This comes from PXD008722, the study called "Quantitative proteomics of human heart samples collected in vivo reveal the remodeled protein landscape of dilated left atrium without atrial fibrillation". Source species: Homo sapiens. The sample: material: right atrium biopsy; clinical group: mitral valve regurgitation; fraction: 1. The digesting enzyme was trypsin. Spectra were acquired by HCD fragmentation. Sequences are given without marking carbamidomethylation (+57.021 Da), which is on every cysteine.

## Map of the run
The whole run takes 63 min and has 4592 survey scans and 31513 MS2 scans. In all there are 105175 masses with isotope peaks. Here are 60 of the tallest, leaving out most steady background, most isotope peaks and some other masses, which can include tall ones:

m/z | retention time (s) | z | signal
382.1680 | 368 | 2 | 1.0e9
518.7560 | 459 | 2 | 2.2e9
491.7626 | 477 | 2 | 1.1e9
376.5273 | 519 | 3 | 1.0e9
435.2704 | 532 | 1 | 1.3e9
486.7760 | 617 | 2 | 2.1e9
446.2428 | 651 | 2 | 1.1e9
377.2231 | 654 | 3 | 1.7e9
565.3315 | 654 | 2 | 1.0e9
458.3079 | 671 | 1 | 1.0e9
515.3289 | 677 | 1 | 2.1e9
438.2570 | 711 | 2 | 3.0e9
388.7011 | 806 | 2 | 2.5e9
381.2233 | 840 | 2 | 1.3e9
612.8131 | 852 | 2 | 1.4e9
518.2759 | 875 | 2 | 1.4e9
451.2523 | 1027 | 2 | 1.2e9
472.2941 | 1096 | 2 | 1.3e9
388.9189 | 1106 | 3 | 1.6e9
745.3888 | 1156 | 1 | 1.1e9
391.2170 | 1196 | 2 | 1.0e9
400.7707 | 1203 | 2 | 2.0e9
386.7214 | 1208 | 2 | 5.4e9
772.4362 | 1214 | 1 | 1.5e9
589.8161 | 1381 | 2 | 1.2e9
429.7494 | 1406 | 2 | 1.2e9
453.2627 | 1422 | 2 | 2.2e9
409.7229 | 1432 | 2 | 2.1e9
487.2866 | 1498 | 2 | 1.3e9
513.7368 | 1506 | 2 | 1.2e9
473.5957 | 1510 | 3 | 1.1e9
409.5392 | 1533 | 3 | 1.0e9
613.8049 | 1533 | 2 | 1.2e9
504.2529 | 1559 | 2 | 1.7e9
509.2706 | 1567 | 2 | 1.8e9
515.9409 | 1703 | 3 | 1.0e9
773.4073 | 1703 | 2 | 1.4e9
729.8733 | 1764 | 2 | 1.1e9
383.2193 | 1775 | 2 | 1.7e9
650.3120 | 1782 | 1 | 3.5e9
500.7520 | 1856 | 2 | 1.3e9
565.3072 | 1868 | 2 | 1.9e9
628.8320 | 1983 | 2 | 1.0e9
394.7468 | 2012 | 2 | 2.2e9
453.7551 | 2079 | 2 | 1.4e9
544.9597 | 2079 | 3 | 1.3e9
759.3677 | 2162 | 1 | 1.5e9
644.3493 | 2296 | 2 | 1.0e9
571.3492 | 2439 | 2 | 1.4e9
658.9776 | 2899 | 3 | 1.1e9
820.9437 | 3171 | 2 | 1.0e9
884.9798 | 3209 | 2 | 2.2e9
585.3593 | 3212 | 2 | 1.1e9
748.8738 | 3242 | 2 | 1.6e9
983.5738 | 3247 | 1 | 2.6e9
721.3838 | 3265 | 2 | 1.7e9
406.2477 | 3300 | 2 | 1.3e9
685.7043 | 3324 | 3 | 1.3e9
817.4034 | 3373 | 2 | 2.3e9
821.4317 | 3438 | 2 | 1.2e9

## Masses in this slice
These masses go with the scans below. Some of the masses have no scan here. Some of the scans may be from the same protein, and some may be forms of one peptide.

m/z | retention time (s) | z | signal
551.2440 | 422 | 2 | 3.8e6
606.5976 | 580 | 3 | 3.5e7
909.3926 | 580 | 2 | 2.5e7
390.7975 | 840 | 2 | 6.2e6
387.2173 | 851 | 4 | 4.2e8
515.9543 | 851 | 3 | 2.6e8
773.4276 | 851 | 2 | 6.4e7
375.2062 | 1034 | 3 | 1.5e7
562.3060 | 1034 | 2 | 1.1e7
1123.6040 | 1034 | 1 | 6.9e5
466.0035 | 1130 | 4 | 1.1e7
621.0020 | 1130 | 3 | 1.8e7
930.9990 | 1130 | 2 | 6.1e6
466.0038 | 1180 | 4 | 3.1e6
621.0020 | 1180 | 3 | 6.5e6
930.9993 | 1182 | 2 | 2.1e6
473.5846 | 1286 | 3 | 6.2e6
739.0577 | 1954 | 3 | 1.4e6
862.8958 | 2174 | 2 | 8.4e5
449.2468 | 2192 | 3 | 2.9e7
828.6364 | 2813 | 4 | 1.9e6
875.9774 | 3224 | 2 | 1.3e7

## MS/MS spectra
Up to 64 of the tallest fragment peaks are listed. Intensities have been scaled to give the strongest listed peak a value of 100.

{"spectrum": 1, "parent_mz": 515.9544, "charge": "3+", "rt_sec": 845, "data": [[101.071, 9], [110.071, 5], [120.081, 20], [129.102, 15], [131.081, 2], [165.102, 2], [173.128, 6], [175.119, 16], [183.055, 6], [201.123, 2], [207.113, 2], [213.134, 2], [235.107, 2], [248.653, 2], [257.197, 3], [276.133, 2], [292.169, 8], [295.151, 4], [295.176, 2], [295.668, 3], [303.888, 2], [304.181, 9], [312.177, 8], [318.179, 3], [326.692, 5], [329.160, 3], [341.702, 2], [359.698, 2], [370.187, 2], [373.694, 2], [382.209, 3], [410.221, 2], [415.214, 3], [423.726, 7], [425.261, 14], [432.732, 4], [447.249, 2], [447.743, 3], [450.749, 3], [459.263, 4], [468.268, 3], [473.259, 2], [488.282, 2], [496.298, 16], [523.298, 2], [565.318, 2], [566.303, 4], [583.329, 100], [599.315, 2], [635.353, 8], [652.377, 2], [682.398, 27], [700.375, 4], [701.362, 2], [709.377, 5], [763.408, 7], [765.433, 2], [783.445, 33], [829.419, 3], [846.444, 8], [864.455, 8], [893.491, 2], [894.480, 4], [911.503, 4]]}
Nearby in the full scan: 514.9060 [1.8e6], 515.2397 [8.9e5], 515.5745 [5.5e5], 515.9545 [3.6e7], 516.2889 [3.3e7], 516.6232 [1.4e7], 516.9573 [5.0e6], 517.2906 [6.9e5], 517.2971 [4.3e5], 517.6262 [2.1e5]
Matches: {"KKGSSFQTVSALHR": "almost certain"}
From: Myosin-6 (MYH6, P13533) (or a close relative)
Peak identities:
m/z 175.119: y1+
m/z 312.177: y2+
m/z 425.261: y3+
m/z 213.134: y3++
m/z 496.298: y4+
m/z 248.653: y4++
m/z 583.329: y5+
m/z 292.169: y5++
m/z 682.398: y6+
m/z 341.702: y6++
m/z 783.445: y7+
m/z 911.503: y8+
m/z 709.377: y13++
m/z 257.197: b2+
m/z 129.102: b2++
m/z 488.282: b5+
m/z 635.353: b6+
m/z 318.179: b6++
m/z 763.408: b7+
m/z 382.209: b7++
m/z 864.455: b8+
m/z 432.732: b8++
m/z 295.151: y2-NH3+
m/z 565.318: y5-H2O+
m/z 566.303: y5-NH3+
m/z 765.433: y7-H2O+
m/z 893.491: y8-H2O+
m/z 894.480: y8-NH3+
m/z 447.249: y8-H2O++
m/z 447.743: y8-NH3++
m/z 700.375: y13-H2O++
m/z 373.694: b7-NH3++
m/z 846.444: b8-H2O+
m/z 423.726: b8-H2O++
m/z 473.259: b9-H2O++
m/z 173.128: int(TV-CO)
m/z 201.123: int(TV)
m/z 207.113: int(SF-CO)
m/z 235.107: int(SF)
m/z 276.133: int(FQ)
m/z 101.071: imm(Q)
m/z 110.071: imm(H)
m/z 120.081: imm(F)

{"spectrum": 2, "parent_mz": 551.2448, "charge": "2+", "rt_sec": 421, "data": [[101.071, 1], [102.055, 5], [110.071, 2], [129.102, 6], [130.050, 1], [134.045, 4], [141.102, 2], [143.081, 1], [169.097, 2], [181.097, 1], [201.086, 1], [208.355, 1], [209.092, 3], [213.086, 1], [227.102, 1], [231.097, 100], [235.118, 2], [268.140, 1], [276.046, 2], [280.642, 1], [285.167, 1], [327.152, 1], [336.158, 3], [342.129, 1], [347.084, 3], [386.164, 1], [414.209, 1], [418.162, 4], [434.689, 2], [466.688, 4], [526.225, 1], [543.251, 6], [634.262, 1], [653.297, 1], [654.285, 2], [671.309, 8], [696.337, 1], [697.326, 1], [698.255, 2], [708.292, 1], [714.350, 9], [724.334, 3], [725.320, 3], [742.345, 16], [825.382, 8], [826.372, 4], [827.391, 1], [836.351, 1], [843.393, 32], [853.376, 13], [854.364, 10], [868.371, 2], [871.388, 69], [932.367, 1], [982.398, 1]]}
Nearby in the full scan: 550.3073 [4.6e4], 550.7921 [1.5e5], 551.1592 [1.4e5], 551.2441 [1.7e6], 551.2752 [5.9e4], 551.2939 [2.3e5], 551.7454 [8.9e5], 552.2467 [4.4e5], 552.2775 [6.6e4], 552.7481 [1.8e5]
Matches: {"QREEQAEPD": "almost certain"}
From: Myosin-6 (MYH6, P13533) (or a close relative)
Peak identities:
m/z 134.045: y1+
m/z 231.097: y2+
m/z 285.167: b2+
m/z 414.209: b3+
m/z 543.251: b4+
m/z 671.309: b5+
m/z 336.158: b5++
m/z 742.345: b6+
m/z 871.388: b7+
m/z 213.086: y2-H2O+
m/z 342.129: y3-H2O+
m/z 268.140: b2-NH3+
m/z 526.225: b4-NH3+
m/z 653.297: b5-H2O+
m/z 654.285: b5-NH3+
m/z 327.152: b5-H2O++
m/z 724.334: b6-H2O+
m/z 725.320: b6-NH3+
m/z 853.376: b7-H2O+
m/z 854.364: b7-NH3+
m/z 101.071: a1+
m/z 714.350: a6+
m/z 843.393: a7+
m/z 201.086: int(AE)
m/z 209.092: int(EP-H2O)
m/z 227.102: int(EP)
m/z 102.055: imm(E)

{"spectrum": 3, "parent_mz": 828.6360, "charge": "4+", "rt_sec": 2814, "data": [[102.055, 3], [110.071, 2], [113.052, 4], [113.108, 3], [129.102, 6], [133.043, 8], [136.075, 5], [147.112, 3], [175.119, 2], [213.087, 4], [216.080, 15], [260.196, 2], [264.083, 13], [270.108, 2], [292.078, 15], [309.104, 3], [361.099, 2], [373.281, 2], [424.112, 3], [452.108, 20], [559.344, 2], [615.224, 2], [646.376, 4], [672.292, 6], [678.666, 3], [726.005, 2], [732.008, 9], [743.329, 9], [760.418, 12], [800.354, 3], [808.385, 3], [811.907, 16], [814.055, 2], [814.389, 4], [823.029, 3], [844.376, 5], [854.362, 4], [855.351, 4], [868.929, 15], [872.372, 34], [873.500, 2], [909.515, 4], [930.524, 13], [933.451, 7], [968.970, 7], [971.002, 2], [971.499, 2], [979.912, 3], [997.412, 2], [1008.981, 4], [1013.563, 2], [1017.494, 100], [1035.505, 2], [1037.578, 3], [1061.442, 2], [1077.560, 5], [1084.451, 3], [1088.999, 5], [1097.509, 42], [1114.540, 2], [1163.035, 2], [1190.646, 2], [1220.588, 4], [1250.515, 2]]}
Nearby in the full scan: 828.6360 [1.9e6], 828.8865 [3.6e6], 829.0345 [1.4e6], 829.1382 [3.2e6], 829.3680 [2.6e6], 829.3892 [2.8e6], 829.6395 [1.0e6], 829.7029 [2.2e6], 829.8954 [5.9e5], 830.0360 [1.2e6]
Matches: {"Q[Deamidated]REEQAEPDGTEDADKSAYLM[Oxidation]GLNSADLLK": "about even", "QREEQ[Deamidated]AEPDGTEDADKSAYLM[Oxidation]GLNSADLLK": "about even"}
Positional isomers that this scan does not fully resolve.
From: Myosin-6 (MYH6, P13533)
Peak identities, taking the likeliest candidate:
m/z 147.112: y1+
m/z 260.196: y2+
m/z 373.281: y3+
m/z 559.344: y5+
m/z 646.376: y6+
m/z 760.418: y7+
m/z 873.500: y8+
m/z 930.524: y9+
m/z 1077.560: y10+
m/z 1190.646: y11+
m/z 1035.505: y19++
m/z 1114.540: y21++
m/z 1220.588: y23++
m/z 814.055: y23+++
m/z 672.292: b5+
m/z 743.329: b6+
m/z 872.372: b7+
m/z 1084.451: b9+
m/z 979.912: b18++
m/z 1061.442: b19++
m/z 129.102: y1-H2O+
m/z 1013.563: y10-CH4SO+
m/z 854.362: b7-H2O+
m/z 855.351: b7-NH3+
m/z 102.055: a1+
m/z 844.376: a7+
m/z 270.108: int(PDG)
m/z 615.224: int(PDGTED)
m/z 136.075: imm(Y)
m/z 814.389: y23+++ isotope

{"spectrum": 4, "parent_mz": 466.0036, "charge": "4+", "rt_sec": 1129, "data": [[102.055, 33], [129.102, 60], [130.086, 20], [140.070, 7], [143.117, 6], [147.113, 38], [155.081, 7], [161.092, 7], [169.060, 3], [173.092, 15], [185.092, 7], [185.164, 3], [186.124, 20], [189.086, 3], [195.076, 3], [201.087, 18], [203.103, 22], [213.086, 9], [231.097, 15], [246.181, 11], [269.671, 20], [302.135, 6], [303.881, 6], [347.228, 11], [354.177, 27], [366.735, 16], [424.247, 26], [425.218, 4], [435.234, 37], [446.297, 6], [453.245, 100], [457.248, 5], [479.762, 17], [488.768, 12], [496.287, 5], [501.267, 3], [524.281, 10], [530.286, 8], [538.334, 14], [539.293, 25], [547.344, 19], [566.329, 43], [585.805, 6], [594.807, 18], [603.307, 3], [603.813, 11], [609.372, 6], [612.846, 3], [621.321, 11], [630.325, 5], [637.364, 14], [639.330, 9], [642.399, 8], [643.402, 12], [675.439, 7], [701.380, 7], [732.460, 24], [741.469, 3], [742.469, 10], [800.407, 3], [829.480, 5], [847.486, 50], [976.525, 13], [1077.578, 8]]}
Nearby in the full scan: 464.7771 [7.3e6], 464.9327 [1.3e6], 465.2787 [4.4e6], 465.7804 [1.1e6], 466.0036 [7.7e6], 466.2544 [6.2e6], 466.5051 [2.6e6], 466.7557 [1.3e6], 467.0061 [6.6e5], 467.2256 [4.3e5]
Matches: {"EGGKVIAETEN[Deamidated]GKTVTVK": "almost certain"}
From: Myosin-6 (MYH6, P13533)
Peak identities:
m/z 147.113: y1+
m/z 246.181: y2+
m/z 347.228: y3+
m/z 446.297: y4+
m/z 547.344: y5+
m/z 675.439: y6+
m/z 732.460: y7+
m/z 366.735: y7++
m/z 847.486: y8+
m/z 424.247: y8++
m/z 976.525: y9+
m/z 488.768: y9++
m/z 1077.578: y10+
m/z 539.293: y10++
m/z 603.813: y11++
m/z 639.330: y12++
m/z 129.102: y1-H2O+
m/z 130.086: y1-NH3+
m/z 829.480: y8-H2O+
m/z 479.762: y9-H2O++
m/z 530.286: y10-H2O++
m/z 594.807: y11-H2O++
m/z 630.325: y12-H2O++
m/z 169.060: b2-H2O+
m/z 354.177: b4-H2O+
m/z 453.245: b5-H2O+
m/z 566.329: b6-H2O+
m/z 637.364: b7-H2O+
m/z 102.055: a1+
m/z 173.092: int(AE-CO)
m/z 186.124: int(GK)
m/z 201.087: int(AE)
m/z 203.103: int(ET-CO)
m/z 213.086: int(ET-H2O)
m/z 231.097: int(ET)
m/z 302.135: int(AET)

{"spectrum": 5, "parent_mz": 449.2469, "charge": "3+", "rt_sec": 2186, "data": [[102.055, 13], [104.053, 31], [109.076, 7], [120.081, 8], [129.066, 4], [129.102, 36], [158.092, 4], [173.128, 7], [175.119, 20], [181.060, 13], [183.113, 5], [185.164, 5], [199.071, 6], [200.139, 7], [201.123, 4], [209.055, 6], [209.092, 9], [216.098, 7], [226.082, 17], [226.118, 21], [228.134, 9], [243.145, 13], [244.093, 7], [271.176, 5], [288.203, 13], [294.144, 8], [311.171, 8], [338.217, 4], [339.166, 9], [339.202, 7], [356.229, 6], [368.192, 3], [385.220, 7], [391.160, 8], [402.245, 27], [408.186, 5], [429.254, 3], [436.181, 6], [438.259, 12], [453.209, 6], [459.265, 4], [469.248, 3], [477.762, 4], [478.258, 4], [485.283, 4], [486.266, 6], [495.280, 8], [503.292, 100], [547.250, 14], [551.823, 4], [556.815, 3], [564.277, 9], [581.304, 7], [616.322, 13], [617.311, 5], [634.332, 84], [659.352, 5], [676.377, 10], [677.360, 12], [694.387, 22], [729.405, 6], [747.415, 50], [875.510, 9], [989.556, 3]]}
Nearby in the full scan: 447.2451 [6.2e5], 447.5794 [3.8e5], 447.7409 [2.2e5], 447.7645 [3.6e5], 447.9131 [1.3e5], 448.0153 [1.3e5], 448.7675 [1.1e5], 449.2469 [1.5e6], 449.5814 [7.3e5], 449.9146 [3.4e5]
Matches: {"ENLNKLMTNLR": "almost certain"}
From: Myosin-6 (MYH6, P13533) (or a close relative)
Peak identities:
m/z 175.119: y1+
m/z 288.203: y2+
m/z 402.245: y3+
m/z 503.292: y4+
m/z 634.332: y5+
m/z 747.415: y6+
m/z 875.510: y7+
m/z 438.259: y7++
m/z 989.556: y8+
m/z 495.280: y8++
m/z 551.823: y9++
m/z 244.093: b2+
m/z 158.092: y1-NH3+
m/z 271.176: y2-NH3+
m/z 385.220: y3-NH3+
m/z 485.283: y4-H2O+
m/z 486.266: y4-NH3+
m/z 243.145: y4-H2O++
m/z 616.322: y5-H2O+
m/z 617.311: y5-NH3+
m/z 729.405: y6-H2O+
m/z 429.254: y7-H2O++
m/z 226.082: b2-H2O+
m/z 339.166: b3-H2O+
m/z 453.209: b4-H2O+
m/z 581.304: b5-H2O+
m/z 694.387: b6-H2O+
m/z 102.055: a1+
m/z 216.098: a2+
m/z 200.139: int(NL-CO)
m/z 228.134: int(NL)
m/z 356.229: int(LNK)
m/z 104.053: imm(M)

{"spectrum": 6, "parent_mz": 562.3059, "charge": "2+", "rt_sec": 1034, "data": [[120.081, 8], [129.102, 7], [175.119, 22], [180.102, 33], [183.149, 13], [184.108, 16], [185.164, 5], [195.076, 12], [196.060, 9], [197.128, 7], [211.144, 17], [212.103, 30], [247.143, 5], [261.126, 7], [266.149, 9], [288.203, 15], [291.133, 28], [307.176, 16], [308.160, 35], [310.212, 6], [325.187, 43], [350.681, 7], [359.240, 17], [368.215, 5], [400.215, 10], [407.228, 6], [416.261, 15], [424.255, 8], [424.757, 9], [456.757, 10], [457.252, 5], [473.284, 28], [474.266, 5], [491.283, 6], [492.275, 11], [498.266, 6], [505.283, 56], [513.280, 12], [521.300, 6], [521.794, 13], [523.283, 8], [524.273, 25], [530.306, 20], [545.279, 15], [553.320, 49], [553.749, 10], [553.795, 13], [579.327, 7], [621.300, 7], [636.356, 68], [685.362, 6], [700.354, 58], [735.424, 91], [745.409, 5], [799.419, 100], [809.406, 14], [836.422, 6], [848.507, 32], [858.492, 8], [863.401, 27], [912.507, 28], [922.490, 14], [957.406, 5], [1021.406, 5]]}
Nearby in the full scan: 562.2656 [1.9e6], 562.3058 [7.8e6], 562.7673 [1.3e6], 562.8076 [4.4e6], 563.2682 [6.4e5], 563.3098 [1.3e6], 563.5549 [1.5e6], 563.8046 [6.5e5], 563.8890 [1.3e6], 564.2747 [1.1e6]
Matches: {"NPLVM[Oxidation]HQLR": "almost certain"}
From: Myosin-6 (MYH6, P13533) (or a close relative)
Peak identities:
m/z 175.119: y1+
m/z 288.203: y2+
m/z 416.261: y3+
m/z 553.320: y4+
m/z 700.354: y5+
m/z 350.681: y5++
m/z 799.419: y6+
m/z 400.215: y6++
m/z 912.507: y7+
m/z 456.757: y7++
m/z 505.283: y8++
m/z 212.103: b2+
m/z 325.187: b3+
m/z 424.255: b4+
m/z 636.356: y5-CH4SO+
m/z 735.424: y6-CH4SO+
m/z 368.215: y6-CH4SO++
m/z 848.507: y7-CH4SO+
m/z 424.757: y7-CH4SO++
m/z 473.284: y8-CH4SO++
m/z 195.076: b2-NH3+
m/z 307.176: b3-H2O+
m/z 308.160: b3-NH3+
m/z 407.228: b4-NH3+
m/z 184.108: a2+
m/z 530.306: p-CH4SO++
m/z 553.795: p-NH3++
m/z 183.149: int(PL-CO)
m/z 211.144: int(PL)
m/z 310.212: int(PLV)

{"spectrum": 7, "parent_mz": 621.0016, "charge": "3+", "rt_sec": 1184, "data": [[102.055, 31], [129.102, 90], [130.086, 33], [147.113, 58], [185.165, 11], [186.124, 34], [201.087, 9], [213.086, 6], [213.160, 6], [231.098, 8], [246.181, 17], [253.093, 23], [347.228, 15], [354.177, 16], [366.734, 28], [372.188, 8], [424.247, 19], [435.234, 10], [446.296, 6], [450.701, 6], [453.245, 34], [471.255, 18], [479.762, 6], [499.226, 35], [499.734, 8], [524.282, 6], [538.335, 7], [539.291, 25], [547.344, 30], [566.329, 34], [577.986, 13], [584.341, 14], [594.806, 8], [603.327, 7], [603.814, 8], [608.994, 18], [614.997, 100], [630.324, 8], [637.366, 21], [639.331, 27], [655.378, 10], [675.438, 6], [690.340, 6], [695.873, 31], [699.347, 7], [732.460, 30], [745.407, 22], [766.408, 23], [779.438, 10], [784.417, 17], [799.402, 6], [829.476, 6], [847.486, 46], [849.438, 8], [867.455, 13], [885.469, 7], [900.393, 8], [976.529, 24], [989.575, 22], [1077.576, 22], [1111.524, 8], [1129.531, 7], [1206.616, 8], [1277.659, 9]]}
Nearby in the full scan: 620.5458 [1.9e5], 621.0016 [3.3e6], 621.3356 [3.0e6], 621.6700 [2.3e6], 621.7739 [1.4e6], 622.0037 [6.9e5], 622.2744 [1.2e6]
Same neutral mass as scan 4, at another charge. Recurring here: that scan's y7++, y8+, y8++, y9+, y10+, y10++, y11++ and y12++.
Matches: {"EGGKVIAETEN[Deamidated]GKTVTVK": "almost certain"}
From: Myosin-6 (MYH6, P13533)
Peak identities:
m/z 147.113: y1+
m/z 246.181: y2+
m/z 347.228: y3+
m/z 446.296: y4+
m/z 547.344: y5+
m/z 675.438: y6+
m/z 732.460: y7+
m/z 366.734: y7++
m/z 847.486: y8+
m/z 424.247: y8++
m/z 976.529: y9+
m/z 1077.576: y10+
m/z 539.291: y10++
m/z 1206.616: y11+
m/z 603.814: y11++
m/z 1277.659: y12+
m/z 639.331: y12++
m/z 695.873: y13++
m/z 745.407: y14++
m/z 577.986: y17+++
m/z 372.188: b4+
m/z 471.255: b5+
m/z 584.341: b6+
m/z 655.378: b7+
m/z 784.417: b8+
m/z 885.469: b9+
m/z 1129.531: b11+
m/z 129.102: y1-H2O+
m/z 130.086: y1-NH3+
m/z 829.476: y8-H2O+
m/z 479.762: y9-H2O++
m/z 594.806: y11-H2O++
m/z 630.324: y12-H2O++
m/z 354.177: b4-H2O+
m/z 453.245: b5-H2O+
m/z 566.329: b6-H2O+
m/z 637.366: b7-H2O+
m/z 766.408: b8-H2O+
m/z 867.455: b9-H2O+
m/z 1111.524: b11-H2O+
m/z 699.347: b14-H2O++
m/z 799.402: b16-H2O++
m/z 849.438: b17-NH3++
m/z 102.055: a1+
m/z 614.997: p-H2O+++
m/z 185.165: int(VI-CO)
m/z 186.124: int(GK)
m/z 201.087: int(AE)
m/z 213.086: int(ET-H2O)
m/z 213.160: int(VI)
m/z 231.098: int(ET)

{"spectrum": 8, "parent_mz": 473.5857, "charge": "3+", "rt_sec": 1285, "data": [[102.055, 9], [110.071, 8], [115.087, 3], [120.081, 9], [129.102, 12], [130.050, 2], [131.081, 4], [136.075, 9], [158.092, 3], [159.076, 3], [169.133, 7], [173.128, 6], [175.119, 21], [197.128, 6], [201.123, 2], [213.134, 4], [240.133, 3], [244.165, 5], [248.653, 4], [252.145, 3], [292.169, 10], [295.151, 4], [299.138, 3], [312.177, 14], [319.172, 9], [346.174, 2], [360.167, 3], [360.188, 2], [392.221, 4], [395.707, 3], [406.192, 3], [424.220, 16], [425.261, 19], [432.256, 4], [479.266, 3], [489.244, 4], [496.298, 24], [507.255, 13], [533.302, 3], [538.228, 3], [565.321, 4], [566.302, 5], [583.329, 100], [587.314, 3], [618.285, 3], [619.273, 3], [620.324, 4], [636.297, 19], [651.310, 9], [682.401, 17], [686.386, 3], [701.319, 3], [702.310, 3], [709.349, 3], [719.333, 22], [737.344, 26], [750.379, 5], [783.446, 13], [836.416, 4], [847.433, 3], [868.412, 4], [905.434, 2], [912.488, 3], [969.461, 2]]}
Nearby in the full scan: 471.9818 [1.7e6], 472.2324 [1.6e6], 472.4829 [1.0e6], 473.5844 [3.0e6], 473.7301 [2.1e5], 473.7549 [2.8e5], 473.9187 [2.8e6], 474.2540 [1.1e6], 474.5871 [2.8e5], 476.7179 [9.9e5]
Relative to scan 1, the neutral mass is about 127.11 Da lighter. The peaks in common include that scan's y3+, y3++, y4+, y4++, y5+, y5++, y6+ and y7+. Moved by the same mass: scan 1's b7+ to 636.297 (b6+ here), b8+ to 737.344 (b7+ here).
Matches: {"KGSSFQ[Deamidated]TVSALHR": "almost certain"}
From: Myosin-6 (MYH6, P13533) (or a close relative)
Peak identities:
m/z 175.119: y1+
m/z 312.177: y2+
m/z 425.261: y3+
m/z 213.134: y3++
m/z 496.298: y4+
m/z 248.653: y4++
m/z 583.329: y5+
m/z 292.169: y5++
m/z 682.401: y6+
m/z 783.446: y7+
m/z 912.488: y8+
m/z 360.188: b4+
m/z 507.255: b5+
m/z 636.297: b6+
m/z 737.344: b7+
m/z 836.416: b8+
m/z 158.092: y1-NH3+
m/z 295.151: y2-NH3+
m/z 565.321: y5-H2O+
m/z 566.302: y5-NH3+
m/z 489.244: b5-H2O+
m/z 618.285: b6-H2O+
m/z 619.273: b6-NH3+
m/z 719.333: b7-H2O+
m/z 360.167: b7-H2O++
m/z 905.434: b9-H2O+
m/z 709.349: a7+
m/z 131.081: int(SA-CO)
m/z 159.076: int(SA)
m/z 173.128: int(TV-CO)
m/z 201.123: int(TV)
m/z 110.071: imm(H)
m/z 120.081: imm(F)

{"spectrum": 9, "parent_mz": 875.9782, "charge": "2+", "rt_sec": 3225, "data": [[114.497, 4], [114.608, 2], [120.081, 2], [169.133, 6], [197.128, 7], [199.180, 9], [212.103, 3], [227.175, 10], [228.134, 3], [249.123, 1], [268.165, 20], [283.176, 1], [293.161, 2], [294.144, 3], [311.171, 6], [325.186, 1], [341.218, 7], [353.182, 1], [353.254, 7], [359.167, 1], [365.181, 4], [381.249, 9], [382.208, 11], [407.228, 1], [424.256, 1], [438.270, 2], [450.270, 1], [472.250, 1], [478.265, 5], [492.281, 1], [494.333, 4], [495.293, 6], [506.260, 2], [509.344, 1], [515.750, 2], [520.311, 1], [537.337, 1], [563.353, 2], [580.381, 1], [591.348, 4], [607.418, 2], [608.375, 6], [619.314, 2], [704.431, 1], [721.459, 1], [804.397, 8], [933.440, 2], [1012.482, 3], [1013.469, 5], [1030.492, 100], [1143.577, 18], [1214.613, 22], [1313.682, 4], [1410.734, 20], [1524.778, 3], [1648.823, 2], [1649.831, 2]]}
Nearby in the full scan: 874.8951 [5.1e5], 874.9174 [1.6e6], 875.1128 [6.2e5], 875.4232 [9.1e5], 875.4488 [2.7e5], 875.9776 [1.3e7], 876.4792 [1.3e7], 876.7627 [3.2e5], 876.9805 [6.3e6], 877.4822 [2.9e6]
Matches: {"ILNPVAIPEGQFID[Dehydrated]SR": "more likely than not", "ILNPVAIPEGQFIDS[Dehydrated]R": "less likely"}
Positional isomers that this scan does not fully resolve.
From: Myosin-6 (MYH6, P13533)
Peak identities, taking the likeliest candidate:
m/z 359.167: y3+
m/z 472.250: y4+
m/z 619.314: y5+
m/z 804.397: y7+
m/z 933.440: y8+
m/z 1030.492: y9+
m/z 515.750: y9++
m/z 1143.577: y10+
m/z 1214.613: y11+
m/z 1313.682: y12+
m/z 1410.734: y13+
m/z 1524.778: y14+
m/z 227.175: b2+
m/z 341.218: b3+
m/z 438.270: b4+
m/z 537.337: b5+
m/z 608.375: b6+
m/z 721.459: b7+
m/z 1012.482: y9-H2O+
m/z 1013.469: y9-NH3+
m/z 520.311: b5-NH3+
m/z 591.348: b6-NH3+
m/z 704.431: b7-NH3+
m/z 199.180: a2+
m/z 509.344: a5+
m/z 580.381: a6+
m/z 169.133: int(PV-CO)
m/z 197.128: int(PV)
m/z 212.103: int(NP)
m/z 228.134: int(LN)
m/z 268.165: int(PVA)
m/z 311.171: int(NPV)
m/z 325.186: int(LNP)
m/z 381.249: int(PVAI)
m/z 382.208: int(NPVA)
m/z 424.256: int(LNPV)
m/z 120.081: imm(F)

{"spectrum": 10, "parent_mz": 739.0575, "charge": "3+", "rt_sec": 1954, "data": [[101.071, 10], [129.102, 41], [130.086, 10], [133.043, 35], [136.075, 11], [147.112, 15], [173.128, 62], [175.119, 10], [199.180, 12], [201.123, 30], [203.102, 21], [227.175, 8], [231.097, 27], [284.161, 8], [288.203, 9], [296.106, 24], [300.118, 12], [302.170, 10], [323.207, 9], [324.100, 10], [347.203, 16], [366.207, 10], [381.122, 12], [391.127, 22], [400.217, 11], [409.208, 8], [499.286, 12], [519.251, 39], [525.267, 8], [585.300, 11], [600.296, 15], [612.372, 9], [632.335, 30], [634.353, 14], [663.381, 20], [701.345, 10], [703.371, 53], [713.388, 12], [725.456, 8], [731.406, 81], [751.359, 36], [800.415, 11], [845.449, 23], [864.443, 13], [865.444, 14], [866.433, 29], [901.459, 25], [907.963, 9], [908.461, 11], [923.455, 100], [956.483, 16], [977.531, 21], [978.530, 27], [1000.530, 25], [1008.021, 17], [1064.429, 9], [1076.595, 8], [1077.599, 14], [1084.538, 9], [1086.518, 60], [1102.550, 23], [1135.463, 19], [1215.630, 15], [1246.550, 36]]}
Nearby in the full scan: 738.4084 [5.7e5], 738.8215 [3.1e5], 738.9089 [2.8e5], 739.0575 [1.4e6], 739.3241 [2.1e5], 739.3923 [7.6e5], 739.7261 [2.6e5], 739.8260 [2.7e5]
Matches: {"TVTVKEDQVLQ[Deamidated]QNPPKFDK": "more likely than not", "TVTVKEDQVLQQ[Deamidated]NPPKFDK": "less likely"}
Positional isomers that this scan does not fully resolve.
From: Myosin-6 (MYH6, P13533)
Peak identities, taking the likeliest candidate:
m/z 147.112: y1+
m/z 409.208: y3+
m/z 634.353: y5+
m/z 731.406: y6+
m/z 366.207: y6++
m/z 845.449: y7+
m/z 1102.550: y9+
m/z 1215.630: y10+
m/z 907.963: y15++
m/z 1008.021: y17++
m/z 201.123: b2+
m/z 302.170: b3+
m/z 901.459: b8+
m/z 1000.530: b9+
m/z 129.102: y1-H2O+
m/z 130.086: y1-NH3+
m/z 956.483: y8-NH3+
m/z 1084.538: y9-H2O+
m/z 284.161: b3-H2O+
m/z 173.128: a2+
m/z 323.207: int(PPK)
m/z 585.300: int(PPKFD)
m/z 101.071: imm(Q)
m/z 908.461: y15++ isotope

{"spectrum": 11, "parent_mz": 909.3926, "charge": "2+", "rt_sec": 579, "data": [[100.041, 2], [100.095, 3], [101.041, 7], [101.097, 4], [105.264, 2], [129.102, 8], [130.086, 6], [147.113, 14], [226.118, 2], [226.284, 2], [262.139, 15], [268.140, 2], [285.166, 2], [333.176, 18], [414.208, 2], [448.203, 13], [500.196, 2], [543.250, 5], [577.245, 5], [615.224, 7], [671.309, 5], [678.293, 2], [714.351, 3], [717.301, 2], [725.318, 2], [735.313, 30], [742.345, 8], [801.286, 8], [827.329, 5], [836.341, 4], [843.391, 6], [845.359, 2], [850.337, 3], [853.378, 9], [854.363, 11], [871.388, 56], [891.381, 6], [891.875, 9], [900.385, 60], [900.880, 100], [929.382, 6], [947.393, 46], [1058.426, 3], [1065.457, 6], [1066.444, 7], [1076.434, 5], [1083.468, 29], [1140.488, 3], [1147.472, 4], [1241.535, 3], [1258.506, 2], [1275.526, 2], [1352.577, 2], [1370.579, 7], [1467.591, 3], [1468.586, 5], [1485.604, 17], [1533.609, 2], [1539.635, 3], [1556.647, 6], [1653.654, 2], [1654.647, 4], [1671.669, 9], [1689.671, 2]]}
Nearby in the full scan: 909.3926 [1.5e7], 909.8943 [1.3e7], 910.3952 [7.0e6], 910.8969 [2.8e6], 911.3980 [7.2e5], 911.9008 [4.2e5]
Relative to scan 2, the neutral mass is about 716.30 Da heavier. Recurring here: scan 2's b2+, b3+, b4+, b5+, b6+ and b7+. Shifted by that mass: scan 2's y1+ to 850.337 (y8+ here), y2+ to 947.393 (y9+ here).
Matches: {"QREEQAEPDGTEDADK": "almost certain"}
From: Myosin-6 (MYH6, P13533)
Peak identities:
m/z 147.113: y1+
m/z 262.139: y2+
m/z 333.176: y3+
m/z 448.203: y4+
m/z 577.245: y5+
m/z 678.293: y6+
m/z 735.313: y7+
m/z 850.337: y8+
m/z 947.393: y9+
m/z 1076.434: y10+
m/z 1147.472: y11+
m/z 1275.526: y12+
m/z 1533.609: y14+
m/z 845.359: y15++
m/z 285.166: b2+
m/z 414.208: b3+
m/z 543.250: b4+
m/z 671.309: b5+
m/z 742.345: b6+
m/z 871.388: b7+
m/z 1083.468: b9+
m/z 1140.488: b10+
m/z 1241.535: b11+
m/z 1370.579: b12+
m/z 1485.604: b13+
m/z 1556.647: b14+
m/z 1671.669: b15+
m/z 836.341: b15++
m/z 129.102: y1-H2O+
m/z 130.086: y1-NH3+
m/z 717.301: y7-H2O+
m/z 929.382: y9-H2O+
m/z 1058.426: y10-H2O+
m/z 1258.506: y12-NH3+
m/z 268.140: b2-NH3+
m/z 725.318: b6-NH3+
m/z 853.378: b7-H2O+
m/z 854.363: b7-NH3+
m/z 1065.457: b9-H2O+
m/z 1066.444: b9-NH3+
m/z 1352.577: b12-H2O+
m/z 1467.591: b13-H2O+
m/z 1468.586: b13-NH3+
m/z 1653.654: b15-H2O+
m/z 1654.647: b15-NH3+
m/z 827.329: b15-H2O++
m/z 714.351: a6+
m/z 843.391: a7+
m/z 900.385: p-H2O++
m/z 900.880: p-NH3++
m/z 500.196: int(PDGTE)
m/z 615.224: int(PDGTED)

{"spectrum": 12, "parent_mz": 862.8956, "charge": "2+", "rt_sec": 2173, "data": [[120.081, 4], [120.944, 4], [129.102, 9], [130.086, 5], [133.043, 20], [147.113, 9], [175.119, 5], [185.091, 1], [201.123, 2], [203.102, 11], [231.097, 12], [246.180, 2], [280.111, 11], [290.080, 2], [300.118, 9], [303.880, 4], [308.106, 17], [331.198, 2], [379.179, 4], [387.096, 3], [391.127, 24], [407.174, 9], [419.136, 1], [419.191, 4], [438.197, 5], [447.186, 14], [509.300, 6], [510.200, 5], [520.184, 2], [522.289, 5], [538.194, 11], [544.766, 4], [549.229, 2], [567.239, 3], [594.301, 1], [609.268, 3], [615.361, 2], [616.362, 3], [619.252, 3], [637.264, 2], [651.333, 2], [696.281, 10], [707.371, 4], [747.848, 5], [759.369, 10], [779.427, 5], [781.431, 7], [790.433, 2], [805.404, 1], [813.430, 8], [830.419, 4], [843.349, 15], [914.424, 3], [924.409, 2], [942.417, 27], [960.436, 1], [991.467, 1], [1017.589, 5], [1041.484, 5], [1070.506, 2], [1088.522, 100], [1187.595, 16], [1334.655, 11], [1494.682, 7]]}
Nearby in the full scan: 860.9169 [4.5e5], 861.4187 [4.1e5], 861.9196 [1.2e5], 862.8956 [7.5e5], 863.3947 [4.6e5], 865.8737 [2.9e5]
Matches: {"TECFVPD[Dehydrated]DKEEFVK": "about even", "TECFVPDD[Dehydrated]KEEFVK": "about even"}
Positional isomers that this scan does not fully resolve.
From: Myosin-6 (MYH6, P13533)
Peak identities, taking the likeliest candidate:
m/z 147.113: y1+
m/z 246.180: y2+
m/z 522.289: y4+
m/z 651.333: y5+
m/z 779.427: y6+
m/z 991.467: y8+
m/z 1088.522: y9+
m/z 544.766: y9++
m/z 1187.595: y10+
m/z 594.301: y10++
m/z 1334.655: y11+
m/z 1494.682: y12+
m/z 747.848: y12++
m/z 231.097: b2+
m/z 391.127: b3+
m/z 538.194: b4+
m/z 637.264: b5+
m/z 129.102: y1-H2O+
m/z 130.086: y1-NH3+
m/z 1070.506: y9-H2O+
m/z 520.184: b4-H2O+
m/z 619.252: b5-H2O+
m/z 203.102: a2+
m/z 510.200: a4+
m/z 609.268: a5+
m/z 280.111: int(CF-CO)
m/z 290.080: int(EC)
m/z 308.106: int(CF)
m/z 407.174: int(CFV)
m/z 438.197: int(PD[Dehydrated]DK)
m/z 567.239: int(PD[Dehydrated]DKE)
m/z 696.281: int(PD[Dehydrated]DKEE)
m/z 120.081: imm(F)
m/z 133.043: imm(C(cam))

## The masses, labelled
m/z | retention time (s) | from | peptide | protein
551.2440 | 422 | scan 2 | QREEQAEPD | MYH6 (or a close relative)
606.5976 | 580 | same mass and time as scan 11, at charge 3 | QREEQAEPDGTEDADK | MYH6
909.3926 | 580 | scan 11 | QREEQAEPDGTEDADK | MYH6
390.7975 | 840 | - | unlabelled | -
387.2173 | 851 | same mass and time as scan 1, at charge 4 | KKGSSFQTVSALHR | MYH6 (or a close relative)
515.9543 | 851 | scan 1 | KKGSSFQTVSALHR | MYH6 (or a close relative)
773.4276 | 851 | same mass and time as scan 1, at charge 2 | KKGSSFQTVSALHR | MYH6 (or a close relative)
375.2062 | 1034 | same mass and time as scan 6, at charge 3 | NPLVM[Oxidation]HQLR | MYH6 (or a close relative)
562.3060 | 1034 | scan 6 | NPLVM[Oxidation]HQLR | MYH6 (or a close relative)
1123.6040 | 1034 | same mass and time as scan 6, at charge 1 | NPLVM[Oxidation]HQLR | MYH6 (or a close relative)
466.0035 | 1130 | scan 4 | EGGKVIAETEN[Deamidated]GKTVTVK | MYH6
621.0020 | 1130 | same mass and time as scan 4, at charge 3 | EGGKVIAETEN[Deamidated]GKTVTVK | MYH6
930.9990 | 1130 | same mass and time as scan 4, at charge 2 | EGGKVIAETEN[Deamidated]GKTVTVK | MYH6
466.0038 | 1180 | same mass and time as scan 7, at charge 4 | EGGKVIAETEN[Deamidated]GKTVTVK | MYH6
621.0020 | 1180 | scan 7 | EGGKVIAETEN[Deamidated]GKTVTVK | MYH6
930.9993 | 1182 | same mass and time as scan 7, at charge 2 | EGGKVIAETEN[Deamidated]GKTVTVK | MYH6
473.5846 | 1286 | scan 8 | KGSSFQ[Deamidated]TVSALHR | MYH6 (or a close relative)
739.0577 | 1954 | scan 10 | TVTVKEDQVLQ[Deamidated]QNPPKFDK (site uncertain) | MYH6
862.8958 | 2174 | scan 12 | TECFVPD[Dehydrated]DKEEFVK (site uncertain) | MYH6
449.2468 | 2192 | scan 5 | ENLNKLMTNLR | MYH6 (or a close relative)
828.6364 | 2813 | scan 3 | Q[Deamidated]REEQAEPDGTEDADKSAYLM[Oxidation]GLNSADLLK (site uncertain) | MYH6
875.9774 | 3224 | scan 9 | ILNPVAIPEGQFID[Dehydrated]SR (site uncertain) | MYH6

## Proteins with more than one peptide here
- Scans 1, 2, 3, 4, 5, 6, 7, 8, 9, 10, 11 and 12: 11 peptides of Myosin-6 (MYH6, P13533). These scans cover residues 35-48, 55-86, 369-398, 641-665, 688-696 and 726-741 of its 1939 residues. 5 of the peptides could also come from a close relative.